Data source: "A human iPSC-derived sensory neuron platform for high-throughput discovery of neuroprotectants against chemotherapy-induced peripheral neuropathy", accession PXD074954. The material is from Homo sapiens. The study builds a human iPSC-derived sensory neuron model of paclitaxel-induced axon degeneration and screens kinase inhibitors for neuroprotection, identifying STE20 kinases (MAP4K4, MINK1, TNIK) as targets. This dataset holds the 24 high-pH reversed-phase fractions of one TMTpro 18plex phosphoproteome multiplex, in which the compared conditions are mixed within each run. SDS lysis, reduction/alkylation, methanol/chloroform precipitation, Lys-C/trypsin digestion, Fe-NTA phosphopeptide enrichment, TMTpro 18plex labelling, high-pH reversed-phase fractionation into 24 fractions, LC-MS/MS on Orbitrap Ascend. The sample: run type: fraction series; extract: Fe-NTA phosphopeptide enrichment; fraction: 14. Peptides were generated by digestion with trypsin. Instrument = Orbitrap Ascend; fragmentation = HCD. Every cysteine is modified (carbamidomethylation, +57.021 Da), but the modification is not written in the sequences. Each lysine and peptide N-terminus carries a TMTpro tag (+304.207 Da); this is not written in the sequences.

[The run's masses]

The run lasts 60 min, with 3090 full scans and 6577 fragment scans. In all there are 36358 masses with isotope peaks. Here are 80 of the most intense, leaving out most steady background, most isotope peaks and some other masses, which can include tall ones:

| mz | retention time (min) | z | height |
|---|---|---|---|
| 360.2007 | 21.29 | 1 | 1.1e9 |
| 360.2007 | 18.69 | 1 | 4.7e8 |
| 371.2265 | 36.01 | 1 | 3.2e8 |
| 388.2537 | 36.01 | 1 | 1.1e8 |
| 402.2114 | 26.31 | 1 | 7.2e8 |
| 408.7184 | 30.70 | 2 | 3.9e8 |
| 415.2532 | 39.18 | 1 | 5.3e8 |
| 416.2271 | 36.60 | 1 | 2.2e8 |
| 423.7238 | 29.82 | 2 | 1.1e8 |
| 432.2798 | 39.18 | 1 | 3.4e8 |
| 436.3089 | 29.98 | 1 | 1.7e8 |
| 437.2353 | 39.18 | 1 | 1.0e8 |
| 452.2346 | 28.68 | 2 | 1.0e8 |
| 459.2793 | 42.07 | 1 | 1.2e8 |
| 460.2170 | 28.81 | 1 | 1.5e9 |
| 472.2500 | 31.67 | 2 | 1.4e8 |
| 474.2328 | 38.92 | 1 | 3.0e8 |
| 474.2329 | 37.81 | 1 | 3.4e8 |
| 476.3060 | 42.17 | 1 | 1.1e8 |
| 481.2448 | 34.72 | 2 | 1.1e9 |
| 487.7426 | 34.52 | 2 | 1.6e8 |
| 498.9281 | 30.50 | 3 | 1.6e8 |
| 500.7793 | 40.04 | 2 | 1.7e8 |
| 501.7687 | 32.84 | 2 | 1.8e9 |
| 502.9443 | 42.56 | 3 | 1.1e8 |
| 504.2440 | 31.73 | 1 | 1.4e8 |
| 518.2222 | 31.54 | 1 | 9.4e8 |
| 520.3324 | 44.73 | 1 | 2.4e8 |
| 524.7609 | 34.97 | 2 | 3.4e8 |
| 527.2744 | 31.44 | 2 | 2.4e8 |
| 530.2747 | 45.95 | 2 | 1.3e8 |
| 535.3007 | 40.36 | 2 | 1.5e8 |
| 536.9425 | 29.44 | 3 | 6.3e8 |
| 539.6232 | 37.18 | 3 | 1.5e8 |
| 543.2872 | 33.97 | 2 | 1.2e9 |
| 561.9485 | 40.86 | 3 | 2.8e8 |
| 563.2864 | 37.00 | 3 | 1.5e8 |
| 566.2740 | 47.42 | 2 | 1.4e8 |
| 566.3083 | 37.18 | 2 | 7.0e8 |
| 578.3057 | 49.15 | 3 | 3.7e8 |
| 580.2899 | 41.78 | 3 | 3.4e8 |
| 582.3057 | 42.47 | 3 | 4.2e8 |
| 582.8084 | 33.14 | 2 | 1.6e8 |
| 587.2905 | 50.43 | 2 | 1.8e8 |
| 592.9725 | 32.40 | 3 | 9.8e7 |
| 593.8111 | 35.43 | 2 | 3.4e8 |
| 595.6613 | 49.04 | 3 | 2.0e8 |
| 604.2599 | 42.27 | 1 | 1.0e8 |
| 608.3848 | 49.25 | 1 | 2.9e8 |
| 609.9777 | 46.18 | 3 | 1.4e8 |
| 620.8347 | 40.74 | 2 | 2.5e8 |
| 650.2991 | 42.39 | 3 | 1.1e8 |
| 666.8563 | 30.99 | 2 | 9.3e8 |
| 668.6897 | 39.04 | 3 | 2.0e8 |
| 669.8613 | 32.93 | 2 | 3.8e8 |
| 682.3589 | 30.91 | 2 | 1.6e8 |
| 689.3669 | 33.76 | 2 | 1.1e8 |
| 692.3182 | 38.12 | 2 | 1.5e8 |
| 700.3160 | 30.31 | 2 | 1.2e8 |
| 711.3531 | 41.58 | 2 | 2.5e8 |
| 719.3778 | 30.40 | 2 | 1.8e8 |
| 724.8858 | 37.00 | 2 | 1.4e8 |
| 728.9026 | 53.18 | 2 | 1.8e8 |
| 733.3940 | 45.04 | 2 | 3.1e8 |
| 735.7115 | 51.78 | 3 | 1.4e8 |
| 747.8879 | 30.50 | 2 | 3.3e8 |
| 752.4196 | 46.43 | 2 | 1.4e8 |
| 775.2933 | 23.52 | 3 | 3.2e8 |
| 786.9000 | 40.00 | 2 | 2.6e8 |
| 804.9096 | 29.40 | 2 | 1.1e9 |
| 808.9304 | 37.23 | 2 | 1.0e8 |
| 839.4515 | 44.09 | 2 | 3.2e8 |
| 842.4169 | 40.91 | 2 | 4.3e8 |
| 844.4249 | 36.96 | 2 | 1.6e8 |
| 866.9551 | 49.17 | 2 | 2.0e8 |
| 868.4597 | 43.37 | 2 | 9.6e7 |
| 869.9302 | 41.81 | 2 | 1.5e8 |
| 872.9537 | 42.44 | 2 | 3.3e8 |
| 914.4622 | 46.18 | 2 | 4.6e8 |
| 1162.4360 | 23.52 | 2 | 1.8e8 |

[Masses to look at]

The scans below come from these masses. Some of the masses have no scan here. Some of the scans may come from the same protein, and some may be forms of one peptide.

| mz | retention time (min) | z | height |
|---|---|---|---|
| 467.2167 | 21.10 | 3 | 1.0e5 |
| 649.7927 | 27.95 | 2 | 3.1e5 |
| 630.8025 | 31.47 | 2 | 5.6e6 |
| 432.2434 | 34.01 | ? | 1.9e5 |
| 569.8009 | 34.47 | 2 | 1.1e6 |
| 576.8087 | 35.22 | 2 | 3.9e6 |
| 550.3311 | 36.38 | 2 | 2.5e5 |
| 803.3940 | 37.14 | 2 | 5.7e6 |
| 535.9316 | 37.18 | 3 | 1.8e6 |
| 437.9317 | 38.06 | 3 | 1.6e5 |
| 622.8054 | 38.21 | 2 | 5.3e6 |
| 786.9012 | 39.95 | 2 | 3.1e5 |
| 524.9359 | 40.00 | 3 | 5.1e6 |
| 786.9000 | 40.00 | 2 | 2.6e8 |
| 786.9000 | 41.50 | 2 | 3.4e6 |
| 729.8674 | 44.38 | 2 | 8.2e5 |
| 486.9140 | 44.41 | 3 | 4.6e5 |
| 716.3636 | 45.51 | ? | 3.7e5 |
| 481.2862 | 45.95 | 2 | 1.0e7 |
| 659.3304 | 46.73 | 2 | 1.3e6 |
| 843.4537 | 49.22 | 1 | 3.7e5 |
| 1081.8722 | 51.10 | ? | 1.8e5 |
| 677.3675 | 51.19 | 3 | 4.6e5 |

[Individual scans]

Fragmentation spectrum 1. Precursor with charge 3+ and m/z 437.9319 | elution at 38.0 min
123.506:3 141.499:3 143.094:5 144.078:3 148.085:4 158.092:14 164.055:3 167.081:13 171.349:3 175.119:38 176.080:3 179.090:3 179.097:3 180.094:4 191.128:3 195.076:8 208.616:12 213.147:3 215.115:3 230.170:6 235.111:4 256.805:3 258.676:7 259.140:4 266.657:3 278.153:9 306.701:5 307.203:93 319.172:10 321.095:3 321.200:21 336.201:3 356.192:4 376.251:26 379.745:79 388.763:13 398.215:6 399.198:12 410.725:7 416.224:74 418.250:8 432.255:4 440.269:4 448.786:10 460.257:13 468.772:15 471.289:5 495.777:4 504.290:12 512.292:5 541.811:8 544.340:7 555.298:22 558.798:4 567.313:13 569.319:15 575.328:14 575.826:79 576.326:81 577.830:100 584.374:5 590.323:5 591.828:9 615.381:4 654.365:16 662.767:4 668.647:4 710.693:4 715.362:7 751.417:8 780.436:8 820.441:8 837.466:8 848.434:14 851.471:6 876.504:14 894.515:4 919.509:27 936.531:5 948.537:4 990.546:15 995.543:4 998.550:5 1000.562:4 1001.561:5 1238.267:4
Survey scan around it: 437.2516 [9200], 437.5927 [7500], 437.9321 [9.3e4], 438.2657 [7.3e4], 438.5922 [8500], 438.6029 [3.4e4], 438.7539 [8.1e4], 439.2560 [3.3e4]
Candidate: AVS(-h2o)PVRPSGR (prob. 90%)
Marked peaks:
mz,ion
175.119,y1
319.172,y3
416.224,y4
208.616,y4²⁺
336.201,y6²⁺
837.466,y8
936.531,y9
468.772,y9²⁺
376.251,b1
544.340,b3
448.786,b6²⁺
158.092,y1-NH3
215.115,y2-NH3
398.215,y4-H2O
399.198,y4-NH3
555.298,y5-NH3
278.153,y5-NH3²⁺
654.365,y6-NH3
751.417,y7-NH3
820.441,y8-NH3
410.725,y8-NH3²⁺
919.509,y9-NH3
460.257,y9-NH3²⁺
440.269,b6-NH3²⁺
432.255,prec-NH3³⁺

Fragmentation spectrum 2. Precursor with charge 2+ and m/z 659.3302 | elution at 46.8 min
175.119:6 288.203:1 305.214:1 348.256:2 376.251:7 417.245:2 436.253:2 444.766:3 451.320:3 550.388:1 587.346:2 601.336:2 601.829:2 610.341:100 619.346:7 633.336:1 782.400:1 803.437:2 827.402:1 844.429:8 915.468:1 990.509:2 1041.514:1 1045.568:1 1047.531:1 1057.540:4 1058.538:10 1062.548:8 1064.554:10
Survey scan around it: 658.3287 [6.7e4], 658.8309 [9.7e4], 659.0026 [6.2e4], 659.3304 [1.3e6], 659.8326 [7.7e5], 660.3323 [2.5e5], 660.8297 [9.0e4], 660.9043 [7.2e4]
Candidate: APNFS(ph)LER (prob. 55%) / anything else (prob. 45%)
Marked peaks:
mz,ion
175.119,y1
417.245,y3
376.251,b1
587.346,b3
633.336,y5-H3PO4
844.429,y7-H3PO4
803.437,b5-H3PO4
1045.568,b7-H3PO4
348.256,a1
610.341,prec-H3PO4²⁺
305.214,cleaved tag

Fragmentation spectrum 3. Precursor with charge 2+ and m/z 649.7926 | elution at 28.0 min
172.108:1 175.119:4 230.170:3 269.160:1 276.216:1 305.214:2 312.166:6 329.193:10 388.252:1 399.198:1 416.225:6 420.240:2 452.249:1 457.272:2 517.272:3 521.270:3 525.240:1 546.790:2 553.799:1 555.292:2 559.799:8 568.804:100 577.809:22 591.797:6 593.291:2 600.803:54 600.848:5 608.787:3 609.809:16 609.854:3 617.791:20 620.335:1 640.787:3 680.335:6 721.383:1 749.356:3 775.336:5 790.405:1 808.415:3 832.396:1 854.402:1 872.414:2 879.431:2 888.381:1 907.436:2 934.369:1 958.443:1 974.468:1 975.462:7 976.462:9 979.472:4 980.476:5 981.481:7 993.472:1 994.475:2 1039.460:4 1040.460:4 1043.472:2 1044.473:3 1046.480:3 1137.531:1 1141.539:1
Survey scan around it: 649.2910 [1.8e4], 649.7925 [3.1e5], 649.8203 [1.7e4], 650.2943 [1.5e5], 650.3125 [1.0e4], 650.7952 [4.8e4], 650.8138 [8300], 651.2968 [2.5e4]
Candidate: M(ox)S(ph)YTSPGR (prob. 99%)
Marked peaks:
mz,ion
175.119,y1
329.193,y3
416.225,y4
517.272,y5
680.335,y6
452.249,b1
312.166,y3-NH3
399.198,y4-NH3
749.356,y7-H3PO4
521.270,b2-H3PO4
872.414,b5-H3PO4
600.803,prec-H3PO4²⁺
617.791,prec-CH4SO²⁺
640.787,prec-H2O²⁺
305.214,cleaved tag

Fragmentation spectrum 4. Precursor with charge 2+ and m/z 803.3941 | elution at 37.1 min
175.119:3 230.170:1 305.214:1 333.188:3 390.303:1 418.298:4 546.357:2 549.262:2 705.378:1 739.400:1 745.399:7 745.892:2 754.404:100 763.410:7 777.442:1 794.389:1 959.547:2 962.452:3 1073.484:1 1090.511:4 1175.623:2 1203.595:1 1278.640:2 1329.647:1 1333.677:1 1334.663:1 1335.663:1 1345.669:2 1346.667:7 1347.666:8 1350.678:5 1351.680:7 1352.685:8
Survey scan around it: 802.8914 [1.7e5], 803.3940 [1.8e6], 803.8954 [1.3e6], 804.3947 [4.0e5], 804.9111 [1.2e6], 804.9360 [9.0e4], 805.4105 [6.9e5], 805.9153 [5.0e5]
Candidate: LQGSSLS(ph)SESAR (prob. 90%)
Marked peaks:
mz,ion
175.119,y1
333.188,y3
549.262,y5
418.298,b1
546.357,b2
777.442,b5
962.452,y10-H3PO4
1090.511,y11-H3PO4
959.547,b7-H3PO4
1175.623,b9-H3PO4
390.303,a1
754.404,prec-H3PO4²⁺
794.389,prec-H2O²⁺
305.214,cleaved tag

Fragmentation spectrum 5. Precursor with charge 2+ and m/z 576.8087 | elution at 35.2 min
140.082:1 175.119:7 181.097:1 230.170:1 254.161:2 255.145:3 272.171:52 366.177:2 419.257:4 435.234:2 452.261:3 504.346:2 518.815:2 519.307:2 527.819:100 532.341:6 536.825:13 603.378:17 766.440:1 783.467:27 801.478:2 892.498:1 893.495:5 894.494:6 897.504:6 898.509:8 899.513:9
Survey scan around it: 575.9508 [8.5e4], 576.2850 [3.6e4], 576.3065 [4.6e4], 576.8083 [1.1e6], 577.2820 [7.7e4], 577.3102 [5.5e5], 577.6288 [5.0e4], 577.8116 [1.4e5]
Candidate: NLAPT(ph)PR (prob. 99%)
Marked peaks:
mz,ion
175.119,y1
272.171,y2
419.257,b1
532.341,b2
603.378,b3
254.161,y2-H2O
255.145,y2-NH3
452.261,y4-H3PO4
783.467,b5-H3PO4
504.346,a2
527.819,prec-H3PO4²⁺

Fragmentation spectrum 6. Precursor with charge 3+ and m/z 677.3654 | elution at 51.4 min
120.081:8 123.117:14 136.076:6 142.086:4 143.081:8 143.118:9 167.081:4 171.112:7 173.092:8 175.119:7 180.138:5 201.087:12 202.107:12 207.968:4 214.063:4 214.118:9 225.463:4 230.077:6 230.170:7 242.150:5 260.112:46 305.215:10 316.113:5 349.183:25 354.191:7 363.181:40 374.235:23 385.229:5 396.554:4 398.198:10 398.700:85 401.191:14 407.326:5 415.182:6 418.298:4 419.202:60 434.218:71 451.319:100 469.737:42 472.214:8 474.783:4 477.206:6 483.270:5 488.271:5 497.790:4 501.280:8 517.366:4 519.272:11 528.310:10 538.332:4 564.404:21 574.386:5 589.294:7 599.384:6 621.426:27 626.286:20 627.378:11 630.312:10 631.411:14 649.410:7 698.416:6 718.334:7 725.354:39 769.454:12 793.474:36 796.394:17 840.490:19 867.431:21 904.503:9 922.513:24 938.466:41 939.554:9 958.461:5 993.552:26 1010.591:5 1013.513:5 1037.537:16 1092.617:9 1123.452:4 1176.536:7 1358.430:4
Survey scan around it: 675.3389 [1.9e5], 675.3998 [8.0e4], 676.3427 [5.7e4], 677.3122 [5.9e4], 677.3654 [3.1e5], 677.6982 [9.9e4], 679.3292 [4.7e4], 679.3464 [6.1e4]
Candidate: S(ph)PGVAAAVAEDGGLK (prob. 99%)
Marked peaks:
mz,ion
451.319,y1
564.404,y2
621.426,y3
793.474,y5
922.513,y6
993.552,y7
1092.617,y8
472.214,b1
626.286,b3
725.354,b4
796.394,b5
867.431,b6
938.466,b7
1037.537,b8
904.503,y6-H2O
488.271,y7-H2O²⁺
528.310,b3-H3PO4
627.378,b4-H3PO4
698.416,b5-H3PO4
769.454,b6-H3PO4
840.490,b7-H3PO4
939.554,b8-H3PO4
1010.591,b9-H3PO4
143.081,int(AA)
143.118,int(VA-CO)
171.112,int(VA)
173.092,int(AE-CO)
201.087,int(AE)
214.118,int(AAA)
230.077,int(DGG)
242.150,int(VAA)
316.113,int(AED)
415.182,int(VAED)
305.215,cleaved tag

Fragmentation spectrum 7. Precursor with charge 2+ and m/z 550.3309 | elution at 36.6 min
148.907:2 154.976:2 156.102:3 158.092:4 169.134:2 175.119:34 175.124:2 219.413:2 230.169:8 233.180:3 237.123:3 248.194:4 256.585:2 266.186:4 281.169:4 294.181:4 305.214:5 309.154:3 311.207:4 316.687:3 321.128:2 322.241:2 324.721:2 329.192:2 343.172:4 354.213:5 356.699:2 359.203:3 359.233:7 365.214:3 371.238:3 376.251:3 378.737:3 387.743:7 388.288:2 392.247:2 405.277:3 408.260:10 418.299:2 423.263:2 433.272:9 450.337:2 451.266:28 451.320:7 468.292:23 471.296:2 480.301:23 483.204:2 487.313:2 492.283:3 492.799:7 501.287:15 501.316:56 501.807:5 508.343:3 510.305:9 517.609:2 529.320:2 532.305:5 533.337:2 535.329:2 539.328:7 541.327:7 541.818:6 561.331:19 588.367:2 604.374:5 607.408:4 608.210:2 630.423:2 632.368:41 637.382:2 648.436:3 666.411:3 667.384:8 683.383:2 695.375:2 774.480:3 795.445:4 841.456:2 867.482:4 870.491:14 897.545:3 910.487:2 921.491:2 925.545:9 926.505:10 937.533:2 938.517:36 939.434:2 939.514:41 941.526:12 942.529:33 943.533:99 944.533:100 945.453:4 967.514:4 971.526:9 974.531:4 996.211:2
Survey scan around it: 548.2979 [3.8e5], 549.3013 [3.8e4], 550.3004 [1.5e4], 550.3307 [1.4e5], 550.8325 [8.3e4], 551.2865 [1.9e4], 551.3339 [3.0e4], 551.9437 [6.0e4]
Candidate: QQAPPVR (prob. 95%)
Marked peaks:
mz,ion
175.119,y1
371.238,y3
468.292,y4
539.328,y5
667.384,y6
433.272,b1
561.331,b2
632.368,b3
925.545,b6
158.092,y1-NH3
354.213,y3-NH3
451.266,y4-NH3
405.277,a1
533.337,a2
604.374,a3
897.545,a6
541.327,prec-H2O²⁺
541.818,prec-NH3²⁺
294.181,int(PPV)
305.214,cleaved tag

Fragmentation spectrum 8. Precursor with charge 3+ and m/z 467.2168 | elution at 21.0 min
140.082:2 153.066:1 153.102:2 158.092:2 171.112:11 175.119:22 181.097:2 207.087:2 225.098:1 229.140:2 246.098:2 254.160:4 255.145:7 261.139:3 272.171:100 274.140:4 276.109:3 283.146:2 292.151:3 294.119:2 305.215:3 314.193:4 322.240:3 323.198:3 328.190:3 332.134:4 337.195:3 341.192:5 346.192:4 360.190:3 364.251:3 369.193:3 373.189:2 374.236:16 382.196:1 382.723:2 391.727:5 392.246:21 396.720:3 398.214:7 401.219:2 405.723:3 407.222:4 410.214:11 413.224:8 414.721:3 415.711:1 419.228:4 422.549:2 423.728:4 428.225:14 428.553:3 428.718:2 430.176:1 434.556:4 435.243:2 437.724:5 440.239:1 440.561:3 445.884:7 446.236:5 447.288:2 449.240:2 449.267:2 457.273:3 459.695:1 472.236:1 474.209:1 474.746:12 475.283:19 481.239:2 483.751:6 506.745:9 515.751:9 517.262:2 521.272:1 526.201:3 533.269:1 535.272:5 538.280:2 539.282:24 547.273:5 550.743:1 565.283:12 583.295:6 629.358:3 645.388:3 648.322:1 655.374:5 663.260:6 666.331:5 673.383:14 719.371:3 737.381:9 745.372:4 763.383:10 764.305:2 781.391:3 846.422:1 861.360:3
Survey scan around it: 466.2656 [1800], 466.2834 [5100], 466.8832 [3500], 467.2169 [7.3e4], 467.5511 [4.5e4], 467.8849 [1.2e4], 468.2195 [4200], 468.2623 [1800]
Candidate: SM(ox)PTHSS(ph)PR (prob. 98%)
Marked peaks:
mz,ion
175.119,y1
272.171,y2
526.201,y4
663.260,y5
332.134,y5²⁺
764.305,y6
861.360,y7
392.246,b1
539.282,b2
737.381,b4
437.724,b5²⁺
481.239,b6²⁺
158.092,y1-NH3
254.160,y2-H2O
255.145,y2-NH3
341.192,y3-H3PO4
428.225,y4-H3PO4
565.283,y5-H3PO4
283.146,y5-H3PO4²⁺
666.331,y6-H3PO4
763.383,y7-H3PO4
382.196,y7-H3PO4²⁺
475.283,b2-CH4SO
521.272,b2-H2O
673.383,b4-CH4SO
719.371,b4-H2O
428.718,b5-H2O²⁺
472.236,b6-H2O²⁺
515.751,b7-H3PO4²⁺
364.251,a1
434.556,prec-H3PO4³⁺
445.884,prec-CH4SO³⁺
207.087,int(HS-H2O)
225.098,int(HS)
305.215,cleaved tag

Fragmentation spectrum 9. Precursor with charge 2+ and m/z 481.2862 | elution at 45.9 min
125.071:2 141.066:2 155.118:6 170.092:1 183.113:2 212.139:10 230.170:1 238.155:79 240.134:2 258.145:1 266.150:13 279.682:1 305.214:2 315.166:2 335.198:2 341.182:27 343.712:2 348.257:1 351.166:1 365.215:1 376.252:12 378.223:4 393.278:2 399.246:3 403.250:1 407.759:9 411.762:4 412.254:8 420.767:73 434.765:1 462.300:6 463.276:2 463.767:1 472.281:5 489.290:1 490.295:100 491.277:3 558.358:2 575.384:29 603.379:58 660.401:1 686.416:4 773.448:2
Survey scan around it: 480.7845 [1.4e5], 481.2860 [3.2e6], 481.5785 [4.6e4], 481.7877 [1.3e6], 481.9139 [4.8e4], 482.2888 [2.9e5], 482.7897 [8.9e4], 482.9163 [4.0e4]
Candidate: ANITS(-h2o)LG (prob. 55%) / ANIT(-h2o)SLG (prob. 30%)
Marked peaks, assuming the first:
mz,ion
258.145,y3
472.281,y5
376.252,b1
490.295,b2
603.379,b3
773.448,b5
240.134,y3-H2O
341.182,y4-H2O
686.416,b4-H2O
348.257,a1
462.300,a2
575.384,a3
155.118,int(S(-h2o)L-CO)
183.113,int(S(-h2o)L)
305.214,cleaved tag

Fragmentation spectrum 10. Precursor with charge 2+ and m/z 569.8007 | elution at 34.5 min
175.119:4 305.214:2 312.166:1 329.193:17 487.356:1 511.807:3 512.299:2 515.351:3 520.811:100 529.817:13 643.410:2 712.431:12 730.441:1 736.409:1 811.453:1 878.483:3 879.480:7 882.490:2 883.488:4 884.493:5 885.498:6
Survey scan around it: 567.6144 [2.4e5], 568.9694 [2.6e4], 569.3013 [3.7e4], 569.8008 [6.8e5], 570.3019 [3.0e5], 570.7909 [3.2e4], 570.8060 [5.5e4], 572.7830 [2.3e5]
Candidate: PIQS(ph)PGR (prob. 95%)
Marked peaks:
mz,ion
175.119,y1
329.193,y3
515.351,b2
643.410,b3
312.166,y3-NH3
712.431,b4-H3PO4
487.356,a2
520.811,prec-H3PO4²⁺
305.214,cleaved tag

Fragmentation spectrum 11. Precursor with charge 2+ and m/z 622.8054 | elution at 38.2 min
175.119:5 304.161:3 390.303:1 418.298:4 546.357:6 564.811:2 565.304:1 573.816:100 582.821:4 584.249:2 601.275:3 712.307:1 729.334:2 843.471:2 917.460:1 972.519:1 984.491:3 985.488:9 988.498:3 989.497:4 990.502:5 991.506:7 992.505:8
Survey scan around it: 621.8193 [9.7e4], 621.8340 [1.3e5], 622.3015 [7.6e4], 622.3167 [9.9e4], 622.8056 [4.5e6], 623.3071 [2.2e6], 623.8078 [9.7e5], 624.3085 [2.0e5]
Candidate: IQPMS(ph)ER (prob. 99%)
Marked peaks:
mz,ion
175.119,y1
304.161,y2
418.298,b1
546.357,b2
601.275,y5-H3PO4
729.334,y6-H3PO4
843.471,b5-H3PO4
972.519,b6-H3PO4
390.303,a1
573.816,prec-H3PO4²⁺

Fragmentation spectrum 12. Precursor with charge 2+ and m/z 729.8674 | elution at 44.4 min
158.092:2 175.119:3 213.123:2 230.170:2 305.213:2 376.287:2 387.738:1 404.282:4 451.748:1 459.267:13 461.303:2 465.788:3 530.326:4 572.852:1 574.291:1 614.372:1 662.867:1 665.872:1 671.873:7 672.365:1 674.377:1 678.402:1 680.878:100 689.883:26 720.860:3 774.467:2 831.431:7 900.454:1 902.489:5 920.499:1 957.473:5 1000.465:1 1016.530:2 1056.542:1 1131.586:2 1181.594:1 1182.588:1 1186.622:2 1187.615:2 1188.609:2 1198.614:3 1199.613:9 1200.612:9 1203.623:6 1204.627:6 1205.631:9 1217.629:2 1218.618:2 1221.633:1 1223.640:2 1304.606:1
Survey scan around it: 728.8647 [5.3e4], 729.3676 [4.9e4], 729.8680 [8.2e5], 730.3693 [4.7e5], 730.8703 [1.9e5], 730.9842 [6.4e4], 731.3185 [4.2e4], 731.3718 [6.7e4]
Candidate: VGS(ph)GSLDNLGR (prob. 98%)
Marked peaks:
mz,ion
175.119,y1
459.267,y4
574.291,y5
831.431,y8
404.282,b1
461.303,b2
1000.465,b7
158.092,y1-NH3
900.454,y9-H3PO4
957.473,y10-H3PO4
530.326,b3-H3PO4
674.377,b5-H3PO4
902.489,b7-H3PO4
1016.530,b8-H3PO4
376.287,a1
680.878,prec-H3PO4²⁺
720.860,prec-H2O²⁺
305.213,cleaved tag

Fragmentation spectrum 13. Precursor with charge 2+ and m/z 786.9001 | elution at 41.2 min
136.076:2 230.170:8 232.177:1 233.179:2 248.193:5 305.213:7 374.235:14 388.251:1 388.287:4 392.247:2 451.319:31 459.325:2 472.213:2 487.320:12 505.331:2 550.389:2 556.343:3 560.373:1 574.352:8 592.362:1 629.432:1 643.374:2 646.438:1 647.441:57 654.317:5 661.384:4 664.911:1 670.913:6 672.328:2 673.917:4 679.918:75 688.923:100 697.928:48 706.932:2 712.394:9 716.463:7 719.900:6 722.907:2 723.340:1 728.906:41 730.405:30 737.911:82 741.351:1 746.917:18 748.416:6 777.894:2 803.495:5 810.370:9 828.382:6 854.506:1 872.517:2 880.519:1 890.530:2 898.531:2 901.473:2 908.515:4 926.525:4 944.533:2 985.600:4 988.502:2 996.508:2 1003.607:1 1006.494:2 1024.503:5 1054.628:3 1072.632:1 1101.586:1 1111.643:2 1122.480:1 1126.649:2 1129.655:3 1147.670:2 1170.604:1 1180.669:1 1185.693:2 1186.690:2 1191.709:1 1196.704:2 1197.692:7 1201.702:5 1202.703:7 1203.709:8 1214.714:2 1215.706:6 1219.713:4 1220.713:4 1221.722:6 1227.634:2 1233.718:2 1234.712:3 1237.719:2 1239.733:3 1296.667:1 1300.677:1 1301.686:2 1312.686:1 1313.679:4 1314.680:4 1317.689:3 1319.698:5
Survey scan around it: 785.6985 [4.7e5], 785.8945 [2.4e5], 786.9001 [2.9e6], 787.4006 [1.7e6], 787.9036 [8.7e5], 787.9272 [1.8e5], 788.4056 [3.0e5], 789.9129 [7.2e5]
Candidate: S(ph)LSSS(ph)PVK (prob. 99%)
Marked peaks:
mz,ion
451.319,y1
550.389,y2
647.441,y3
901.473,y5
988.502,y6
1101.586,y7
472.213,b1
672.328,b3
1122.480,b7
629.432,y3-H2O
716.463,y4-H3PO4
803.495,y5-H3PO4
890.530,y6-H3PO4
1003.607,y7-H3PO4
487.320,b2-H3PO4
574.352,b3-H3PO4
654.317,b3-H2O
661.384,b4-H3PO4
741.351,b4-H2O
828.382,b5-H3PO4
1024.503,b7-H3PO4
737.911,prec-H3PO4²⁺
777.894,prec-H2O²⁺
305.213,cleaved tag

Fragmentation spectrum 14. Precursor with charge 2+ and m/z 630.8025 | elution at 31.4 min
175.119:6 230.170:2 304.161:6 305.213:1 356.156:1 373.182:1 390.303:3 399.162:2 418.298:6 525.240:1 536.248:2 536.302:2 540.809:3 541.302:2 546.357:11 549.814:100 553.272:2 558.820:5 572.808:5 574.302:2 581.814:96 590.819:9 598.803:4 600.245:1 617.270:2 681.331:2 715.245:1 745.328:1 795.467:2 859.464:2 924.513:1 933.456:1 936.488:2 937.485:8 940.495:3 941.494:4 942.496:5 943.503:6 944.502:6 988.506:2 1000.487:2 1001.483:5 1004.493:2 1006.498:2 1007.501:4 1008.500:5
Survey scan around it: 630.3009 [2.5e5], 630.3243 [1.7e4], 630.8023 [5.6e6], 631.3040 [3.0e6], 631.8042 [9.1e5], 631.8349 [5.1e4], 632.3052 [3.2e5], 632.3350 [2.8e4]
Compared with scan 11, the neutral mass is about 15.99 Da heavier. Recurring here: scan 11's b1, b2, y1 and y2.
Candidate: IQPM(ox)S(ph)ER (prob. 99%)
Marked peaks:
mz,ion
175.119,y1
304.161,y2
715.245,y5
418.298,b1
546.357,b2
373.182,y3-H3PO4
617.270,y5-H3PO4
745.328,y6-H3PO4
859.464,b5-H3PO4
988.506,b6-H3PO4
390.303,a1
581.814,prec-H3PO4²⁺
598.803,prec-CH4SO²⁺
305.213,cleaved tag

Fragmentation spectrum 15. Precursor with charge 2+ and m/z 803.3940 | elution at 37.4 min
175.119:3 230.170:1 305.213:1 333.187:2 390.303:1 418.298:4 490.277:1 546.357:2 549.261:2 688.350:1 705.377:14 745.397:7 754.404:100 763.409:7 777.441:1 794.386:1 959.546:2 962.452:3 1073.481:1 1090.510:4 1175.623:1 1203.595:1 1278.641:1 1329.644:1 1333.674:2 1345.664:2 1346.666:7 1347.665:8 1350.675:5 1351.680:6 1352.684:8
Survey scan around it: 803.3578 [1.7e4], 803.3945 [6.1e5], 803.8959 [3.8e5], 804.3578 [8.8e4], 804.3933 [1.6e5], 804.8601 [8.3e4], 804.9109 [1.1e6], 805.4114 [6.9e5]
Same precursor as scan 4 and at about the same time. Shared peaks include that scan's b1, b2, b5, y1, y3 and y5.
Candidate: LQGSSLS(ph)SESAR (prob. 90%)
Marked peaks:
mz,ion
175.119,y1
333.187,y3
549.261,y5
418.298,b1
546.357,b2
777.441,b5
962.452,y10-H3PO4
1090.510,y11-H3PO4
959.546,b7-H3PO4
1175.623,b9-H3PO4
390.303,a1
754.404,prec-H3PO4²⁺
794.386,prec-H2O²⁺
305.213,cleaved tag

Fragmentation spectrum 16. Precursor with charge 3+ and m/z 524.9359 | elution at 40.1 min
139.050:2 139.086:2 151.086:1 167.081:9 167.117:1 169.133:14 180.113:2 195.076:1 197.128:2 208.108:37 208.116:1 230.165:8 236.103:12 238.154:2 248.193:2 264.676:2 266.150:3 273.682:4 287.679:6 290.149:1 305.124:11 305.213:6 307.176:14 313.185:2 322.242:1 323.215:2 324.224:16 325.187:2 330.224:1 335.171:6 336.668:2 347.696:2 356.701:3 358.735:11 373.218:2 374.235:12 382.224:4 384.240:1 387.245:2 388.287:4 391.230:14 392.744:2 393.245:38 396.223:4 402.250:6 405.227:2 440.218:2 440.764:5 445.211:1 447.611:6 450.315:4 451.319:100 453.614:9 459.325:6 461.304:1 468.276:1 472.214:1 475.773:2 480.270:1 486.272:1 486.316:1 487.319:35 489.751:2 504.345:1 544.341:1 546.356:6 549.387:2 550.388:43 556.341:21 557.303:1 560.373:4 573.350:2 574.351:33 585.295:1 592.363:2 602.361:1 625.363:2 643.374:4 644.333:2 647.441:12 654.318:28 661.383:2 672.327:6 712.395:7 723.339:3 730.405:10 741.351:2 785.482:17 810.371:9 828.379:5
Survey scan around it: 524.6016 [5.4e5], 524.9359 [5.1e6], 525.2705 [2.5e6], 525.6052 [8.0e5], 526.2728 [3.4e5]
The same neutral mass as scan 13, at another charge. The peaks in common include that scan's b1, b3, y1, y2 and y3.
Candidate: S(ph)LSSS(ph)PVK (prob. 99%)
Marked peaks:
mz,ion
451.319,y1
550.388,y2
647.441,y3
324.224,y3²⁺
472.214,b1
585.295,b2
672.327,b3
358.735,y4-H3PO4²⁺
402.250,y5-H3PO4²⁺
487.319,b2-H3PO4
574.351,b3-H3PO4
654.318,b3-H2O
661.383,b4-H3PO4
741.351,b4-H2O
828.379,b5-H3PO4
557.303,a2
644.333,a3
169.133,int(PV-CO)
197.128,int(PV)
305.213,cleaved tag

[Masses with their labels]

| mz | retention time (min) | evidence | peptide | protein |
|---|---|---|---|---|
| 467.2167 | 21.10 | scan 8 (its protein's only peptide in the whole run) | SM(ox)PTHSS(ph)PR | CLASP2 (rests on one peptide) |
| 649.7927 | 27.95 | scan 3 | M(ox)S(ph)YTSPGR | APC |
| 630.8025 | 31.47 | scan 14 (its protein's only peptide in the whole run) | IQPM(ox)S(ph)ER | PRICKLE2 (rests on one peptide) |
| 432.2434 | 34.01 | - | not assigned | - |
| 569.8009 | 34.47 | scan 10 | PIQS(ph)PGR | APC |
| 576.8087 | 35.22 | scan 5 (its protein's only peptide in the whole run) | NLAPT(ph)PR | IRF2BP1 (rests on one peptide) |
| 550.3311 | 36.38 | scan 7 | QQAPPVR | DPYSL2 |
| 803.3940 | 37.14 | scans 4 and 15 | LQGSSLS(ph)SESAR | APC |
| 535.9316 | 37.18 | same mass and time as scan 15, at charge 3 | LQGSSLS(ph)SESAR | APC |
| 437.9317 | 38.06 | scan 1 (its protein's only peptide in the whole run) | AVS(-h2o)PVRPSGR | ID4 (rests on one peptide) |
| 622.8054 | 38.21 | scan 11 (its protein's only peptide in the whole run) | IQPMS(ph)ER | PRICKLE2 (rests on one peptide) |
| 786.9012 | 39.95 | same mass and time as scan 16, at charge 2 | S(ph)LSSS(ph)PVK | CDC42EP4 |
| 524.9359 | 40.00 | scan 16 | S(ph)LSSS(ph)PVK | CDC42EP4 |
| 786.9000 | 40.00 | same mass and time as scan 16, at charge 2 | S(ph)LSSS(ph)PVK | CDC42EP4 |
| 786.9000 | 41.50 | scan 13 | S(ph)LSSS(ph)PVK | CDC42EP4 |
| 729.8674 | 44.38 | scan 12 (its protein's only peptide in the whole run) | VGS(ph)GSLDNLGR | PPFIA1 (rests on one peptide) |
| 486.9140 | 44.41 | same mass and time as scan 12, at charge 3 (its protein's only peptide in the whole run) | VGS(ph)GSLDNLGR | PPFIA1 (rests on one peptide) |
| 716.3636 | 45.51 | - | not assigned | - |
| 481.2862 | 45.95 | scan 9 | ANITS(-h2o)LG (site uncertain) | DPYSL2 |
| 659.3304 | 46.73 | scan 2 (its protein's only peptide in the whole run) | APNFS(ph)LER (uncertain) | AKNA, if the peptide is right (rests on one peptide) |
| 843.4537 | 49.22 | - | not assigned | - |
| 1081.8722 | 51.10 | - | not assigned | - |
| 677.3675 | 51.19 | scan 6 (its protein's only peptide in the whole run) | S(ph)PGVAAAVAEDGGLK | DCUN1D5 (rests on one peptide) |

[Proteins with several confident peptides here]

- Scans 3, 4, 10 and 15: 3 peptides of Adenomatous polyposis coli protein (APC, P25054). These scans cover residues 1337-1348, 2320-2326 and 2364-2371 of its 2843 residues.
- Scans 7 and 9: 2 peptides of Dihydropyrimidinase-related protein 2 (DPYSL2, Q16555). These scans cover residues 526-532 and 566-572 of its 572 residues.